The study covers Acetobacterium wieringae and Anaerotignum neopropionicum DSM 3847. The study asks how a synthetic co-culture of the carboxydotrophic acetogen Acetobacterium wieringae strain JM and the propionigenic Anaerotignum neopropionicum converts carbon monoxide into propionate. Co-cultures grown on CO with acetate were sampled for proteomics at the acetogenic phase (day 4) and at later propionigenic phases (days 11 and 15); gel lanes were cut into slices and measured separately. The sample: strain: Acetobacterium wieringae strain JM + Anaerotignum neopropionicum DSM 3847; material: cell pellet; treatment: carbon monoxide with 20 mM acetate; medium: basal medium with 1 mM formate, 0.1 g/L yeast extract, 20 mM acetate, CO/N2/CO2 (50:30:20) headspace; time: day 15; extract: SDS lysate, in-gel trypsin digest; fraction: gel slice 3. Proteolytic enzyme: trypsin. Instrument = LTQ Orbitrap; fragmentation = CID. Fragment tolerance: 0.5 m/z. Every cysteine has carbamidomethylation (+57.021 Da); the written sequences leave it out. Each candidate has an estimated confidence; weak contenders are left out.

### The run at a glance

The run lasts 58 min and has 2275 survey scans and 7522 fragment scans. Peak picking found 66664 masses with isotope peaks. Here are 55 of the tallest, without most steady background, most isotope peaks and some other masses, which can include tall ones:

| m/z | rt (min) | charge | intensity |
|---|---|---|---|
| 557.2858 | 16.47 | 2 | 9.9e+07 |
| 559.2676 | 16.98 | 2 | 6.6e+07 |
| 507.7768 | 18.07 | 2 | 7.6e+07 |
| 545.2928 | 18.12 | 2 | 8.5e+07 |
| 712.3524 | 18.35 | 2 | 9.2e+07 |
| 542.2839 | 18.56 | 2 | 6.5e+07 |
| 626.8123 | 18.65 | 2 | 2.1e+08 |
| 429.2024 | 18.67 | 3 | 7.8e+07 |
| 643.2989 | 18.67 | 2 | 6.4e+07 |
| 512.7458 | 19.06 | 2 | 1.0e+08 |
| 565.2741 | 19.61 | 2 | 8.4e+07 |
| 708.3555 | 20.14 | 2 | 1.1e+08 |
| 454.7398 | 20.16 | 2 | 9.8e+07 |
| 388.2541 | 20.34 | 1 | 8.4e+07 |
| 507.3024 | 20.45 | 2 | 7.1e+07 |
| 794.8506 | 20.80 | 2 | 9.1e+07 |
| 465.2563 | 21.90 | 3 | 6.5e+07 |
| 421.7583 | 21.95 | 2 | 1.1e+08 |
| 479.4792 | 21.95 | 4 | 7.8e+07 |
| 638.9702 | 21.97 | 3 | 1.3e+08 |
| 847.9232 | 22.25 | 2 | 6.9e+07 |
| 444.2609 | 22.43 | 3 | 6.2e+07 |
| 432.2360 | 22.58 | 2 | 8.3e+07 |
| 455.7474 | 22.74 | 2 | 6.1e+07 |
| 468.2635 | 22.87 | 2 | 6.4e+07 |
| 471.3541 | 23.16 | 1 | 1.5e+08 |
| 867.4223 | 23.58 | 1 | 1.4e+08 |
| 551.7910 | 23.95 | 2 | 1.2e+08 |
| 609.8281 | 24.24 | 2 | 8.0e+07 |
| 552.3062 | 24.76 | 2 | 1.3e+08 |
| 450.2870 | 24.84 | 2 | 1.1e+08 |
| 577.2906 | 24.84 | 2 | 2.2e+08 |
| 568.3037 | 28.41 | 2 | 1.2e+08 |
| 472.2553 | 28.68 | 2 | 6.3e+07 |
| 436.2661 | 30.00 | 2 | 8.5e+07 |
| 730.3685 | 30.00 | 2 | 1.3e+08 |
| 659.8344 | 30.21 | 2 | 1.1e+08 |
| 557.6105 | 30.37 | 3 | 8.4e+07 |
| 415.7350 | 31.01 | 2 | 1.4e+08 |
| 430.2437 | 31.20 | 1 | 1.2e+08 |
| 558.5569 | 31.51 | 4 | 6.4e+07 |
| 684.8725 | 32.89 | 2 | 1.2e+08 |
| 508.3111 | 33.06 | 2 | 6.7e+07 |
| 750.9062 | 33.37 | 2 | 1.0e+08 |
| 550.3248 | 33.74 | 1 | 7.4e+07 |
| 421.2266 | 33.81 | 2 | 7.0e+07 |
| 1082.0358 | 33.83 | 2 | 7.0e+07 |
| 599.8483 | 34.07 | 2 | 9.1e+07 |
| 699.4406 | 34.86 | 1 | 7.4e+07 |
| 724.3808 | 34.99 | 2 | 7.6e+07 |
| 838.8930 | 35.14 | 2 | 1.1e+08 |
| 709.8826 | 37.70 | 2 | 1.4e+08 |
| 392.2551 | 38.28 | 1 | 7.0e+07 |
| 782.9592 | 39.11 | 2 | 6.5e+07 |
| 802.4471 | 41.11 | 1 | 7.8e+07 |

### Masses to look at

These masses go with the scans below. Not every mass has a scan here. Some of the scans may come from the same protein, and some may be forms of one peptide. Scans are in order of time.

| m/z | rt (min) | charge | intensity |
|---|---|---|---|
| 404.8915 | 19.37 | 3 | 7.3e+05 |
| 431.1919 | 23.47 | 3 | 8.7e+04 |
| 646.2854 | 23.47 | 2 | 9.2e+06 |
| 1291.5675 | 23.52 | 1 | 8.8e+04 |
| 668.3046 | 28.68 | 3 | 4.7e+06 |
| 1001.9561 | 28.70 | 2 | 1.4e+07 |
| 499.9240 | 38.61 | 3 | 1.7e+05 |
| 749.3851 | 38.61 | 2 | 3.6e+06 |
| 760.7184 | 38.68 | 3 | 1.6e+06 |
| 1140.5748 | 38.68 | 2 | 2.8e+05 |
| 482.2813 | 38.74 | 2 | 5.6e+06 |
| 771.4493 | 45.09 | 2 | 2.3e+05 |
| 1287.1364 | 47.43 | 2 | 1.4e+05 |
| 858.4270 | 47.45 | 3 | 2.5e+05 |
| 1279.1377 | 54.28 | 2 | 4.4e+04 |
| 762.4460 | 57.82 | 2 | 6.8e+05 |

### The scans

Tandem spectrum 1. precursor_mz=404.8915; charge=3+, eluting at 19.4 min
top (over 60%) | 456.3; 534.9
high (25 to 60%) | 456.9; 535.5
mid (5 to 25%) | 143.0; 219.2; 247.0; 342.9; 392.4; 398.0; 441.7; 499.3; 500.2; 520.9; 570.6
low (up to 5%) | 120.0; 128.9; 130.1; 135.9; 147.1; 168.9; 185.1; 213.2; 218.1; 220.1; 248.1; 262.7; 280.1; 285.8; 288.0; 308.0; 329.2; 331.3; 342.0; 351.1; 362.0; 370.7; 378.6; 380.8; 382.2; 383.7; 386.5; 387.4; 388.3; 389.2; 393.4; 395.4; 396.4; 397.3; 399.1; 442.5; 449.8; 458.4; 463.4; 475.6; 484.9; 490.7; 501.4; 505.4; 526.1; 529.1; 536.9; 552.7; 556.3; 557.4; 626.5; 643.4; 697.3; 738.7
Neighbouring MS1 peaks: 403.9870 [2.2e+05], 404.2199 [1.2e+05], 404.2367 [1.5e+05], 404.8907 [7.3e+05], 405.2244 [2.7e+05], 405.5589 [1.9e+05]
Peak identities: 218.1 y2 +AK, 331.3 y3 +L, 570.6 y6 +PAA, 285.8 y6^2+, 342.9 y7^2+ +N, 520.9 y10^2+ +DLK, 370.7 b7^2+, 441.7 b9^2+ +AA, 456.3 y5-NH3
Peptide call: GDDLKNPAALAK
Est. probability: 99%
Source protein: Acetyl-CoA decarbonylase/synthase complex subunit delta (FXB42_03300, A0A5D0WUQ1, Acetobacterium wieringae)

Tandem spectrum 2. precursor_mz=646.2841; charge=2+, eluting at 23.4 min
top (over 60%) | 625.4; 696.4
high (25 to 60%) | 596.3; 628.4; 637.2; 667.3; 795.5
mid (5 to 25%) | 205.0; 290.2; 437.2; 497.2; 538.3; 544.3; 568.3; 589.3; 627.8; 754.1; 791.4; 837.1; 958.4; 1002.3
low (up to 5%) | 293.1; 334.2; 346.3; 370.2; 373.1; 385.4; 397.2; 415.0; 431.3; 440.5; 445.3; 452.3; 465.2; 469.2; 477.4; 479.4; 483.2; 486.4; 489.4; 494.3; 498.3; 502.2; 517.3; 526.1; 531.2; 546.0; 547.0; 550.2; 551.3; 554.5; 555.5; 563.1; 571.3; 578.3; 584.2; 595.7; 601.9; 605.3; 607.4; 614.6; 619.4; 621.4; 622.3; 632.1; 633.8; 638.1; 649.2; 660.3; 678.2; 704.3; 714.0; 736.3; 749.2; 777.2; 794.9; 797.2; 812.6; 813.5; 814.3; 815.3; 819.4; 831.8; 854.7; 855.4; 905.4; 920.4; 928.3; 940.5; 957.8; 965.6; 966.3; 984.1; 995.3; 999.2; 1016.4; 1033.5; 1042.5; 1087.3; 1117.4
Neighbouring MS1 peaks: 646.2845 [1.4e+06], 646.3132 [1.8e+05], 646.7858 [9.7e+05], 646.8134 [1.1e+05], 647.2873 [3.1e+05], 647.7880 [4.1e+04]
Peak identities: 290.2 y2 +DR, 437.2 y3 +M[Oxidation], 538.3 y4 +T, 625.4 y5 +S, 696.4 y6 +A, 795.5 y7 +V, 958.4 y8 +Y, 544.3 y9^2+ +E, 205.0 b2 +GF, 334.2 b3 +E, 497.2 b4 +Y, 596.3 b5 +V, 667.3 b6 +A, 754.1 b7 +S, 855.4 b8 +T, 1002.3 b9 +M[Oxidation], 1117.4 b10 +D, 607.4 y5-H2O, 678.2 y6-H2O, 578.3 b5-H2O, 736.3 b7-H2O, 469.2 a4, 568.3 a5, 637.2 parent-H2O^2+, 498.3 b4 isotope
Peptide call: GFEYVASTM[Oxidation]DR
Est. probability: 99%
Source protein: Acetyl-CoA decarbonylase/synthase complex subunit delta (FXB42_03300, A0A5D0WUQ1, Acetobacterium wieringae)

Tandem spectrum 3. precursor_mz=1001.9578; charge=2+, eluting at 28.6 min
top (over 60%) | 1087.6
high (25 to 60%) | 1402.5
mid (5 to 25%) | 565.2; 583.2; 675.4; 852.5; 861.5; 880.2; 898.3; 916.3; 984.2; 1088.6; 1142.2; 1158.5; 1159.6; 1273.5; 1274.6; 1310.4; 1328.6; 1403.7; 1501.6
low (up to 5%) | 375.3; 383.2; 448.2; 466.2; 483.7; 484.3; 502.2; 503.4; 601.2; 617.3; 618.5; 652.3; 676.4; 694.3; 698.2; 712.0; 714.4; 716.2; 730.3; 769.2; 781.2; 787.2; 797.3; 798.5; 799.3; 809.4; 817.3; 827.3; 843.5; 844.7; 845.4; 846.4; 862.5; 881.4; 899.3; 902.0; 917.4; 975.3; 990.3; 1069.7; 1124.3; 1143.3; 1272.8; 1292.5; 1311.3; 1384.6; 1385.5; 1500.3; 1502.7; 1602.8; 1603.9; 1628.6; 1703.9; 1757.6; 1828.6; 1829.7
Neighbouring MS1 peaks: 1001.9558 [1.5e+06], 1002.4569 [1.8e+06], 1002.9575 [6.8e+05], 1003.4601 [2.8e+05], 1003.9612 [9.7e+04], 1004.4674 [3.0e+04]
Peak identities: 503.4 y4, 675.4 y6 +GD, 861.5 y7 +W, 1087.6 y9 +PE, 1158.5 y10 +A, 1273.5 y11 +D, 1402.5 y12 +E, 1501.6 y13 +V, 1602.8 y14 +T, 1703.9 y15 +T, 852.5 y15^2+, 730.3 b7, 845.4 b8 +D, 916.3 b9 +A, 1328.6 b12 +PEW, 1828.6 b17, 1384.6 y12-H2O, 583.2 b6-H2O, 827.3 b8-H2O, 898.3 b9-H2O, 1310.4 b12-H2O, 676.4 y6 isotope, 846.4 b8 isotope, 862.5 y7 isotope, 899.3 b9-H2O isotope, 917.4 b9 isotope, 1088.6 y9 isotope, 1159.6 y10 isotope, 1274.6 y11 isotope, 1311.3 b12-H2O isotope, 1403.7 y12 isotope, 1502.7 y13 isotope, 1603.9 y14 isotope, 1829.7 b17 isotope
Peptide call: EAVTTVEDAPEWGDQEAR
Est. probability: 99%
Source protein: Acetyl-CoA decarbonylase/synthase complex subunit delta (FXB42_03300, A0A5D0WUQ1, Acetobacterium wieringae)

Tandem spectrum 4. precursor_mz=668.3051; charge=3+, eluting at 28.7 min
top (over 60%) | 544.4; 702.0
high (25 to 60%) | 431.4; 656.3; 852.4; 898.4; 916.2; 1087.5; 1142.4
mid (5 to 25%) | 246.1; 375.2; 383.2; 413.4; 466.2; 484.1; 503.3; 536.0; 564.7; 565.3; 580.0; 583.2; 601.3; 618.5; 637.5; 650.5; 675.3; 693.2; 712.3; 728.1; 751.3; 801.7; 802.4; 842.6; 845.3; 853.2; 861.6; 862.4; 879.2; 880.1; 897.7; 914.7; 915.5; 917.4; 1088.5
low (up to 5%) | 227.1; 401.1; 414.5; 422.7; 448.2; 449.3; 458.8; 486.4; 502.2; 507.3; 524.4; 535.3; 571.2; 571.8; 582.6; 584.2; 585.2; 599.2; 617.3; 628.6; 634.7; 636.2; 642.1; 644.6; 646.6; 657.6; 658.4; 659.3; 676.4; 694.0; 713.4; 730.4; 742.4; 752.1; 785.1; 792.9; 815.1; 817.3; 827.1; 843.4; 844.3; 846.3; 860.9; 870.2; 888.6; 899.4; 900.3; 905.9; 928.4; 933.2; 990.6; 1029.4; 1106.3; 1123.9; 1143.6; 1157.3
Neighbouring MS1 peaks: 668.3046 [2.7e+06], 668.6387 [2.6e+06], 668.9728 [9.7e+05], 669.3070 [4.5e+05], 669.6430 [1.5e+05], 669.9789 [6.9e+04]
The same neutral mass as scan 3, in a different charge state and at about the same time. The peaks in common include scan 3's b7, b8, b9, y4, y6, y7, y9 and y15^2+.
Peak identities: 246.1 y2 +AR, 375.2 y3 +E, 503.3 y4 +Q, 618.5 y5 +D, 675.3 y6 +G, 861.6 y7 +W, 431.4 y7^2+, 990.6 y8 +E, 1087.5 y9 +P, 544.4 y9^2+, 580.0 y10^2+ +A, 637.5 y11^2+ +D, 702.0 y12^2+ +E, 801.7 y14^2+ +TV, 852.4 y15^2+ +T, 401.1 b4, 502.2 b5 +T, 601.3 b6 +V, 730.4 b7 +E, 845.3 b8 +D, 916.2 b9 +A, 1142.4 b11 +PE, 583.2 b6-H2O, 712.3 b7-H2O, 898.4 b9-H2O, 751.3 y13^2+ or b14^2+, 584.2 b6-H2O isotope, 676.4 y6 isotope, 713.4 b7-H2O isotope, 846.3 b8 isotope, 862.4 y7 isotope, 899.4 b9-H2O isotope, 917.4 b9 isotope, 1088.5 y9 isotope, 1143.6 b11 isotope
Peptide call: EAVTTVEDAPEWGDQEAR
Est. probability: 99%
Source protein: Acetyl-CoA decarbonylase/synthase complex subunit delta (FXB42_03300, A0A5D0WUQ1, Acetobacterium wieringae)

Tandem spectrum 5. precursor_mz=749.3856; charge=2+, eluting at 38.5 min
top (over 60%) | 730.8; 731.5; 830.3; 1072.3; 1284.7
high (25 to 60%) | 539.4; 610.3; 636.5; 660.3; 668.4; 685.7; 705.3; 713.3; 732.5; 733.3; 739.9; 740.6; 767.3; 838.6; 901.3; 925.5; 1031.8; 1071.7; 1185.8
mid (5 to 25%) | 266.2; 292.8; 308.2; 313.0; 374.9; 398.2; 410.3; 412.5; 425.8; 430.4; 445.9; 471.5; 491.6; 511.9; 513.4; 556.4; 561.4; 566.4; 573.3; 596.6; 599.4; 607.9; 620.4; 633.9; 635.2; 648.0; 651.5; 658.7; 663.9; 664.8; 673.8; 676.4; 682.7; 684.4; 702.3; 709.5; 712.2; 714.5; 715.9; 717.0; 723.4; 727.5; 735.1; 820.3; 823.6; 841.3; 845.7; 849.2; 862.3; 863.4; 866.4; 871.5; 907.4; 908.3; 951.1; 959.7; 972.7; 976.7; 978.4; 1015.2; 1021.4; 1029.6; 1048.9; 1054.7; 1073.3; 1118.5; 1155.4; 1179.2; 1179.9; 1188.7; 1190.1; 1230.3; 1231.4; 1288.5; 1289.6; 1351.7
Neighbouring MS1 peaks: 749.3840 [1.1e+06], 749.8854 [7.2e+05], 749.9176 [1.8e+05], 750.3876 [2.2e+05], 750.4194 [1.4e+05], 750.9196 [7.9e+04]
Peak identities: 539.4 y4, 668.4 y5 +E, 767.3 y6 +V, 838.6 y7 +A, 925.5 y8 +S, 1072.3 y9 +F, 1185.8 y10 +L, 1284.7 y11 +V, 313.0 b3 +NVV, 573.3 b5 +LF, 660.3 b6 +S, 830.3 b8 +AV, 959.7 b9 +E, 1188.7 b11 +DN, 1351.7 b12 +Y, 556.4 b5-NH3, 740.6 parent-H2O^2+, 1073.3 y9 isotope
Peptide call: NVVLFSAVEDNYK
Est. probability: 99%
Source protein: Acetyl-CoA decarbonylase/synthase complex subunit delta (FXB42_03300, A0A5D0WUQ1, Acetobacterium wieringae)

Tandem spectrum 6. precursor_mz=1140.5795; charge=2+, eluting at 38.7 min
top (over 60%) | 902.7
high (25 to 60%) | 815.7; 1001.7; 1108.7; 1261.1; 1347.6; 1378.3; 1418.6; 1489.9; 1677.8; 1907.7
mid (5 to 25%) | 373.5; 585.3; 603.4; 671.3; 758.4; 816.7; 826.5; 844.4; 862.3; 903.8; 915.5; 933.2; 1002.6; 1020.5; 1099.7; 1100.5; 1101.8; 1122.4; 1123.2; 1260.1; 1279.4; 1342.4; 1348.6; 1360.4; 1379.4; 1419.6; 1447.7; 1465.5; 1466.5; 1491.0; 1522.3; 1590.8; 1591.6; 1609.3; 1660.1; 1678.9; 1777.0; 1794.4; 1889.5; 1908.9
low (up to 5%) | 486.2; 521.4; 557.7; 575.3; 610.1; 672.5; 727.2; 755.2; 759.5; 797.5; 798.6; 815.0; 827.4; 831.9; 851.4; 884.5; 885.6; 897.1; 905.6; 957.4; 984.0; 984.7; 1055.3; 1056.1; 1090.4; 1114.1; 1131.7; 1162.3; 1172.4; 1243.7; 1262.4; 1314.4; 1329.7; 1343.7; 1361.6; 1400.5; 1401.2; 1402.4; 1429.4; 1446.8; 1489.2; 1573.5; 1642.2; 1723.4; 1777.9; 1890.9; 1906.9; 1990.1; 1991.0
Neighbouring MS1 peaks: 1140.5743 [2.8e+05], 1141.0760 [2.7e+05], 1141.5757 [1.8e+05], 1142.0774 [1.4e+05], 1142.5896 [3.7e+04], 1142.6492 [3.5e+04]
Peak identities: 373.5 y3 +VVR, 671.3 y6 +NAI, 758.4 y7 +S, 815.7 y8 +G, 902.7 y9 +S, 1001.7 y10 +V, 1100.5 y11 +V, 1261.1 y12 +C, 1347.6 y13 +S, 1418.6 y14 +A, 1489.9 y15 +A, 1590.8 y16 +T, 1677.8 y17 +S, 1777.0 y18 +V, 603.4 b6, 862.3 b9 +STA, 1020.5 b11 +AS, 1279.4 b13 +CV, 1465.5 b15 +VS, 1907.7 b20, 797.5 y8-H2O, 884.5 y9-H2O, 1243.7 y12-NH3, 1329.7 y13-H2O, 585.3 b6-H2O, 844.4 b9-H2O, 915.5 b10-H2O, 1360.4 b14-H2O, 1447.7 b15-H2O, 1591.6 b17-H2O, 1890.9 b20-NH3, 575.3 a6, 672.5 y6 isotope, 759.5 y7 isotope, 816.7 y8 isotope, 903.8 y9 isotope, 1002.6 y10 isotope, 1348.6 y13 isotope, 1361.6 b14-H2O isotope, 1419.6 y14 isotope, 1466.5 b15 isotope, 1491.0 y15 isotope, 1678.9 y17 isotope, 1777.9 y18 isotope, 1908.9 b20 isotope
Peptide call: GIGM[Oxidation]EVSTAASCVVSGSNAIVVR
Est. probability: 99%
Source protein: Acetyl-CoA decarbonylase/synthase complex subunit delta (FXB42_03300, A0A5D0WUQ1, Acetobacterium wieringae)

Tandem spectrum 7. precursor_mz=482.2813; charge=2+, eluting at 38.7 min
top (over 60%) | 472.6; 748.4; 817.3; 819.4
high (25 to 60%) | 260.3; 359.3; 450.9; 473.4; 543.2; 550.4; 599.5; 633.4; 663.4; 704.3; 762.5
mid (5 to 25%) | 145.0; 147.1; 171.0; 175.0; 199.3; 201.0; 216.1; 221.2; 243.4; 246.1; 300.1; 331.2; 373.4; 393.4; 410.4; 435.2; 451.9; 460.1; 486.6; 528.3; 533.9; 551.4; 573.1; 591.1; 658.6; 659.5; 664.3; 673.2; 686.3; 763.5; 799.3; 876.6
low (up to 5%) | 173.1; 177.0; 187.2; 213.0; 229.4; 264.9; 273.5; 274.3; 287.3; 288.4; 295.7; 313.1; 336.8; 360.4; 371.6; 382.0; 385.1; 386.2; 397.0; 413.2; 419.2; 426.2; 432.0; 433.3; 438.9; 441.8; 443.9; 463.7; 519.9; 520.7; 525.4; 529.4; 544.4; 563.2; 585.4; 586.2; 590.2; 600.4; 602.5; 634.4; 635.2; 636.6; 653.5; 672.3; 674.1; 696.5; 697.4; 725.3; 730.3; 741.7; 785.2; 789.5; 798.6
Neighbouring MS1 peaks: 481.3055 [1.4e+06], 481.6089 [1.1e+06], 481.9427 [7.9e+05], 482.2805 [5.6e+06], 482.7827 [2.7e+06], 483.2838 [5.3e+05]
Peak identities: 147.1 y1 +K, 260.3 y2 +I, 373.4 y3 +L, 633.4 y5 +FL, 748.4 y6 +D, 819.4 y7 +A, 410.4 y7^2+, 876.6 y8 +G, 145.0 b2 +SG, 216.1 b3 +A, 331.2 b4 +D, 591.1 b6 +FL, 704.3 b7 +L, 817.3 b8 +I, 313.1 b4-H2O, 460.1 b5-H2O, 573.1 b6-H2O, 686.3 b7-H2O, 799.3 b8-H2O, 473.4 parent-H2O^2+, 634.4 y5 isotope
Peptide call: SGADFLLIK
Est. probability: 99%
Source protein: Acetyl-CoA decarbonylase/synthase complex subunit delta (FXB42_03300, A0A5D0WUQ1, Acetobacterium wieringae)

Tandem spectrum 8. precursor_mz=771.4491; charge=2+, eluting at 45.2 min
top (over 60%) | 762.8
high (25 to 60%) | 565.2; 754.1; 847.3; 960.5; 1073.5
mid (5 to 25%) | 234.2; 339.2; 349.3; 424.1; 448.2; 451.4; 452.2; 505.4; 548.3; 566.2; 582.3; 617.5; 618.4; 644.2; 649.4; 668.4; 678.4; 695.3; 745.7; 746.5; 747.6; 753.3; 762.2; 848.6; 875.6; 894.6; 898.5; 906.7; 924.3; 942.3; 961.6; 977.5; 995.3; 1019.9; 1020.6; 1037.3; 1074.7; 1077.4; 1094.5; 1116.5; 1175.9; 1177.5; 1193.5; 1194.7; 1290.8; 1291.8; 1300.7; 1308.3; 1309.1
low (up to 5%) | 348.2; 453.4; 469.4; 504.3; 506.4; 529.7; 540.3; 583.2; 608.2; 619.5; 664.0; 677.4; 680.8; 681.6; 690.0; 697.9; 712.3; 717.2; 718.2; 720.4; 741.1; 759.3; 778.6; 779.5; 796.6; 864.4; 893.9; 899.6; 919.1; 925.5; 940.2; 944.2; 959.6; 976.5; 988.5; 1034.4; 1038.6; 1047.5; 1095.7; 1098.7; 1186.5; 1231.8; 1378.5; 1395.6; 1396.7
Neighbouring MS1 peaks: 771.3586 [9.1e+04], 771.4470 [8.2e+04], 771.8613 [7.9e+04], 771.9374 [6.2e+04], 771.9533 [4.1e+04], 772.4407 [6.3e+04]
Peak identities: 234.2 y2 +SK, 349.3 y3 +N[Deamidated], 448.2 y4 +V, 618.4 y6 +LG, 746.5 y7 +Q, 847.3 y8 +T, 960.5 y9 +L, 1073.5 y10 +L, 1186.5 y11 +I, 1300.7 y12 +N, 469.4 b4, 582.3 b5 +L, 695.3 b6 +L, 796.6 b7 +T, 924.3 b8 +Q, 1037.3 b9 +L, 1094.5 b10 +G, 1193.5 b11 +V, 452.2 b4-NH3, 565.2 b5-NH3, 677.4 b6-H2O, 678.4 b6-NH3, 779.5 b7-NH3, 1020.6 b9-NH3, 1290.8 b12-H2O, 762.8 parent-H2O^2+, 566.2 b5-NH3 isotope, 583.2 b5 isotope, 619.5 y6 isotope, 747.6 y7 isotope, 961.6 y9 isotope, 1095.7 b10 isotope, 1194.7 b11 isotope, 1291.8 b12-H2O isotope
Peptide call: QLNILLTQLGVN[Deamidated]SK
Est. probability: 95%
Source protein: Acetyl-CoA decarbonylase/synthase complex subunit delta (FXB42_03300, A0A5D0WUQ1, Acetobacterium wieringae)

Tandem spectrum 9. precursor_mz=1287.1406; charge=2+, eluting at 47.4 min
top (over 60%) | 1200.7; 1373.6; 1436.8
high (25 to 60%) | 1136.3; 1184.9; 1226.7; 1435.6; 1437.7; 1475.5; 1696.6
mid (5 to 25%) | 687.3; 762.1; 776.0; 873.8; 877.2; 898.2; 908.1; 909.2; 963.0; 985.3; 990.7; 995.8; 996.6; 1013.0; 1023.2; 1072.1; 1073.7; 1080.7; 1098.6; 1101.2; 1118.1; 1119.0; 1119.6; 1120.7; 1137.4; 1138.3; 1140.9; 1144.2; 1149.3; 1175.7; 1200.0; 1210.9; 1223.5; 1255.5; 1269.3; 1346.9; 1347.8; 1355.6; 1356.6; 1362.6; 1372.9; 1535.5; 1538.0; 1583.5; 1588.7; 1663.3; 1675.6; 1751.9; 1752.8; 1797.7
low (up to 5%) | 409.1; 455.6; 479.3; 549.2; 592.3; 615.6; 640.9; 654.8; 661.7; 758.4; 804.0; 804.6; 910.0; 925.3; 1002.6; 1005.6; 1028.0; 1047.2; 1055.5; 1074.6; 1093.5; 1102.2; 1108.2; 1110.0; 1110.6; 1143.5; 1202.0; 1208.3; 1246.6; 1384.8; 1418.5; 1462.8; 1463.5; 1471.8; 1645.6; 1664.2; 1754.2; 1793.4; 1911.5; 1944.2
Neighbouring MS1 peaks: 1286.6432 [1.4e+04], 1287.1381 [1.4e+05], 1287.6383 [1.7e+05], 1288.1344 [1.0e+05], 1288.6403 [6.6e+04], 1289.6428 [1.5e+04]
Peak identities: 549.2 y5, 776.0 y7 +NI, 877.2 y8 +T, 1200.7 y11 +PII, 1475.5 y13 +QM[Oxidation], 1588.7 y14 +L, 1675.6 y15 +S, 898.2 b9, 985.3 b10 +S, 1098.6 b11 +L, 1226.7 b12 +Q, 1373.6 b13 +M[Oxidation], 1583.5 b15 +PI, 1696.6 b16 +I, 1797.7 b17 +T, 1208.3 b12-H2O, 1355.6 b13-H2O
Peptide call: LAGLGQNDESLQM[Oxidation]PIITNISGEAW
Est. probability: 90%
Source protein: Acetyl-CoA decarbonylase/synthase complex subunit delta (FXB42_03300, A0A5D0WUQ1, Acetobacterium wieringae)

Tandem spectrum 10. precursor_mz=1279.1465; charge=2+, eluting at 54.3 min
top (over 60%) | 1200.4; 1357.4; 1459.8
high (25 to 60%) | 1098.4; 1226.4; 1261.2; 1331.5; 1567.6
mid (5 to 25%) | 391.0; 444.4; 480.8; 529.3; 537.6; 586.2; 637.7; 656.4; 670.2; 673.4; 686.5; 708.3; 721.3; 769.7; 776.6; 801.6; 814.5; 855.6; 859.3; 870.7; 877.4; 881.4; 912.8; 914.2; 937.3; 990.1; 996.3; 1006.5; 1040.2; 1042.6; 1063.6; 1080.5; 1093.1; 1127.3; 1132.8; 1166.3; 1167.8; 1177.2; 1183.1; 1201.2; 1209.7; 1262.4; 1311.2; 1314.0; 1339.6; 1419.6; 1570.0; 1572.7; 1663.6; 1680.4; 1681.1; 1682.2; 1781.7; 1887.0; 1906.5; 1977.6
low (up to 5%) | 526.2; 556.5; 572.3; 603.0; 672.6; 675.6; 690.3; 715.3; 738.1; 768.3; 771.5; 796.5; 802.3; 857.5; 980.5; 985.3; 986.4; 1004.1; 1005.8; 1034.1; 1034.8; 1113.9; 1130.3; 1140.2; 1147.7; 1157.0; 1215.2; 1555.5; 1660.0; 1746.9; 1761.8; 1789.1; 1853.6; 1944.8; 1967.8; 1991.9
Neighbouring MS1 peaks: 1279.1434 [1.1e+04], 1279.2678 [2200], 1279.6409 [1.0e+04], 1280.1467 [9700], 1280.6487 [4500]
Against scan 9, this peptide measures about 15.99 Da lighter. Shared peaks include scan 9's b10, b11, b12, y8 and y11. Shifted by that mass: scan 9's b13 to 1357.4, b15 to 1567.6, b17 to 1781.7, y13 to 1459.8, y14 to 1572.7.
Peak identities: 877.4 y8, 990.1 y9 +I, 1200.4 y11 +PI, 1331.5 y12 +M, 1459.8 y13 +Q, 1572.7 y14 +L, 985.3 b10, 1098.4 b11 +L, 1226.4 b12 +Q, 1357.4 b13 +M, 1567.6 b15 +PI, 1781.7 b17 +IT, 859.3 y8-H2O, 1555.5 y14-NH3, 881.4 b9-NH3, 1080.5 b11-H2O, 1339.6 b13-H2O, 1663.6 b16-NH3, 1991.9 b19-NH3, 1201.2 y11 isotope
Peptide call: LAGLGQNDESLQMPIITNISGEAW
Est. probability: 90%
Source protein: Acetyl-CoA decarbonylase/synthase complex subunit delta (FXB42_03300, A0A5D0WUQ1, Acetobacterium wieringae)

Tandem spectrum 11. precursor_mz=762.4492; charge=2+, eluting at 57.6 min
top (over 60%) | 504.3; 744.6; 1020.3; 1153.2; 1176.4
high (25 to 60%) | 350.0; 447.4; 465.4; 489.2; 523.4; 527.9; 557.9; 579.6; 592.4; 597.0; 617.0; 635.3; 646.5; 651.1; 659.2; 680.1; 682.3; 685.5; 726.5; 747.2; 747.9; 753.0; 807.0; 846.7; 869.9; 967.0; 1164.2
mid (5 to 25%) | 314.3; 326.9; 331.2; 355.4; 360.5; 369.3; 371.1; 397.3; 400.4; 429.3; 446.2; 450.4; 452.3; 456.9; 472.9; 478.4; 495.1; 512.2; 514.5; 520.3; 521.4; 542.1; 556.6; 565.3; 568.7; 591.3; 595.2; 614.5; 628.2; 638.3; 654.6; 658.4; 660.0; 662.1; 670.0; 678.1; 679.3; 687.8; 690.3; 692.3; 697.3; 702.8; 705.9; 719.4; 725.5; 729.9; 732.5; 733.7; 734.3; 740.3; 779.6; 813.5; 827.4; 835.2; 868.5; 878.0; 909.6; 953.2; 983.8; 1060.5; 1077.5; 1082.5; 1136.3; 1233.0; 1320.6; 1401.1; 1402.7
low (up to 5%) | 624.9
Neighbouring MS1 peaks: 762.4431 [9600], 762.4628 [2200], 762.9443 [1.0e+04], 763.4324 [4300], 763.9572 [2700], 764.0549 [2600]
Peak identities: 447.4 y4, 504.3 y5 +G, 846.7 y8 +TQL, 452.3 b4, 565.3 b5 +L, 1020.3 b9, 1077.5 b10 +G, 1176.4 b11 +V, 1060.5 b10-NH3, 753.0 parent-H2O^2+
Peptide call: [Gln->pyro-Glu]-QLNILLTQLGVNSK
Est. probability: 90%
Source protein: Acetyl-CoA decarbonylase/synthase complex subunit delta (FXB42_03300, A0A5D0WUQ1, Acetobacterium wieringae)

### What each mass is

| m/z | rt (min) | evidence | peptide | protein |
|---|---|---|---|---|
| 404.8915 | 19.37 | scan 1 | GDDLKNPAALAK | Acetyl-CoA decarbonylase/synthase complex subunit delta (A0A5D0WUQ1) |
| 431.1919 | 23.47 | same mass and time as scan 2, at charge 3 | GFEYVASTM[Oxidation]DR | Acetyl-CoA decarbonylase/synthase complex subunit delta (A0A5D0WUQ1) |
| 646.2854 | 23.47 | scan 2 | GFEYVASTM[Oxidation]DR | Acetyl-CoA decarbonylase/synthase complex subunit delta (A0A5D0WUQ1) |
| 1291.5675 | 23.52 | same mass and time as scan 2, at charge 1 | GFEYVASTM[Oxidation]DR | Acetyl-CoA decarbonylase/synthase complex subunit delta (A0A5D0WUQ1) |
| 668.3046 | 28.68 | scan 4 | EAVTTVEDAPEWGDQEAR | Acetyl-CoA decarbonylase/synthase complex subunit delta (A0A5D0WUQ1) |
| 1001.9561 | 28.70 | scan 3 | EAVTTVEDAPEWGDQEAR | Acetyl-CoA decarbonylase/synthase complex subunit delta (A0A5D0WUQ1) |
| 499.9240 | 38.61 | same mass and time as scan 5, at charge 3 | NVVLFSAVEDNYK | Acetyl-CoA decarbonylase/synthase complex subunit delta (A0A5D0WUQ1) |
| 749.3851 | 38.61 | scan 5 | NVVLFSAVEDNYK | Acetyl-CoA decarbonylase/synthase complex subunit delta (A0A5D0WUQ1) |
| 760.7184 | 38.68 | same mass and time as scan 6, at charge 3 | GIGM[Oxidation]EVSTAASCVVSGSNAIVVR | Acetyl-CoA decarbonylase/synthase complex subunit delta (A0A5D0WUQ1) |
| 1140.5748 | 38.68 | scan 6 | GIGM[Oxidation]EVSTAASCVVSGSNAIVVR | Acetyl-CoA decarbonylase/synthase complex subunit delta (A0A5D0WUQ1) |
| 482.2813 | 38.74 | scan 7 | SGADFLLIK | Acetyl-CoA decarbonylase/synthase complex subunit delta (A0A5D0WUQ1) |
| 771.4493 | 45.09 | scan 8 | QLNILLTQLGVN[Deamidated]SK | Acetyl-CoA decarbonylase/synthase complex subunit delta (A0A5D0WUQ1) |
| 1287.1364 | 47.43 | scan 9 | LAGLGQNDESLQM[Oxidation]PIITNISGEAW | Acetyl-CoA decarbonylase/synthase complex subunit delta (A0A5D0WUQ1) |
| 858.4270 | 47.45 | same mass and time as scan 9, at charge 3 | LAGLGQNDESLQM[Oxidation]PIITNISGEAW | Acetyl-CoA decarbonylase/synthase complex subunit delta (A0A5D0WUQ1) |
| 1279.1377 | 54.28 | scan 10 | LAGLGQNDESLQMPIITNISGEAW | Acetyl-CoA decarbonylase/synthase complex subunit delta (A0A5D0WUQ1) |
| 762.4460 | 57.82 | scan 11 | [Gln->pyro-Glu]-QLNILLTQLGVNSK | Acetyl-CoA decarbonylase/synthase complex subunit delta (A0A5D0WUQ1) |

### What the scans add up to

- Scans 1, 2, 3, 4, 5, 6, 7, 8, 9, 10 and 11: 8 peptides of Acetyl-CoA decarbonylase/synthase complex subunit delta (FXB42_03300, A0A5D0WUQ1, Acetobacterium wieringae). These scans cover residues 66-77, 83-91, 148-160, 187-200, 214-224, 227-250 and 254-294 of its 311 residues.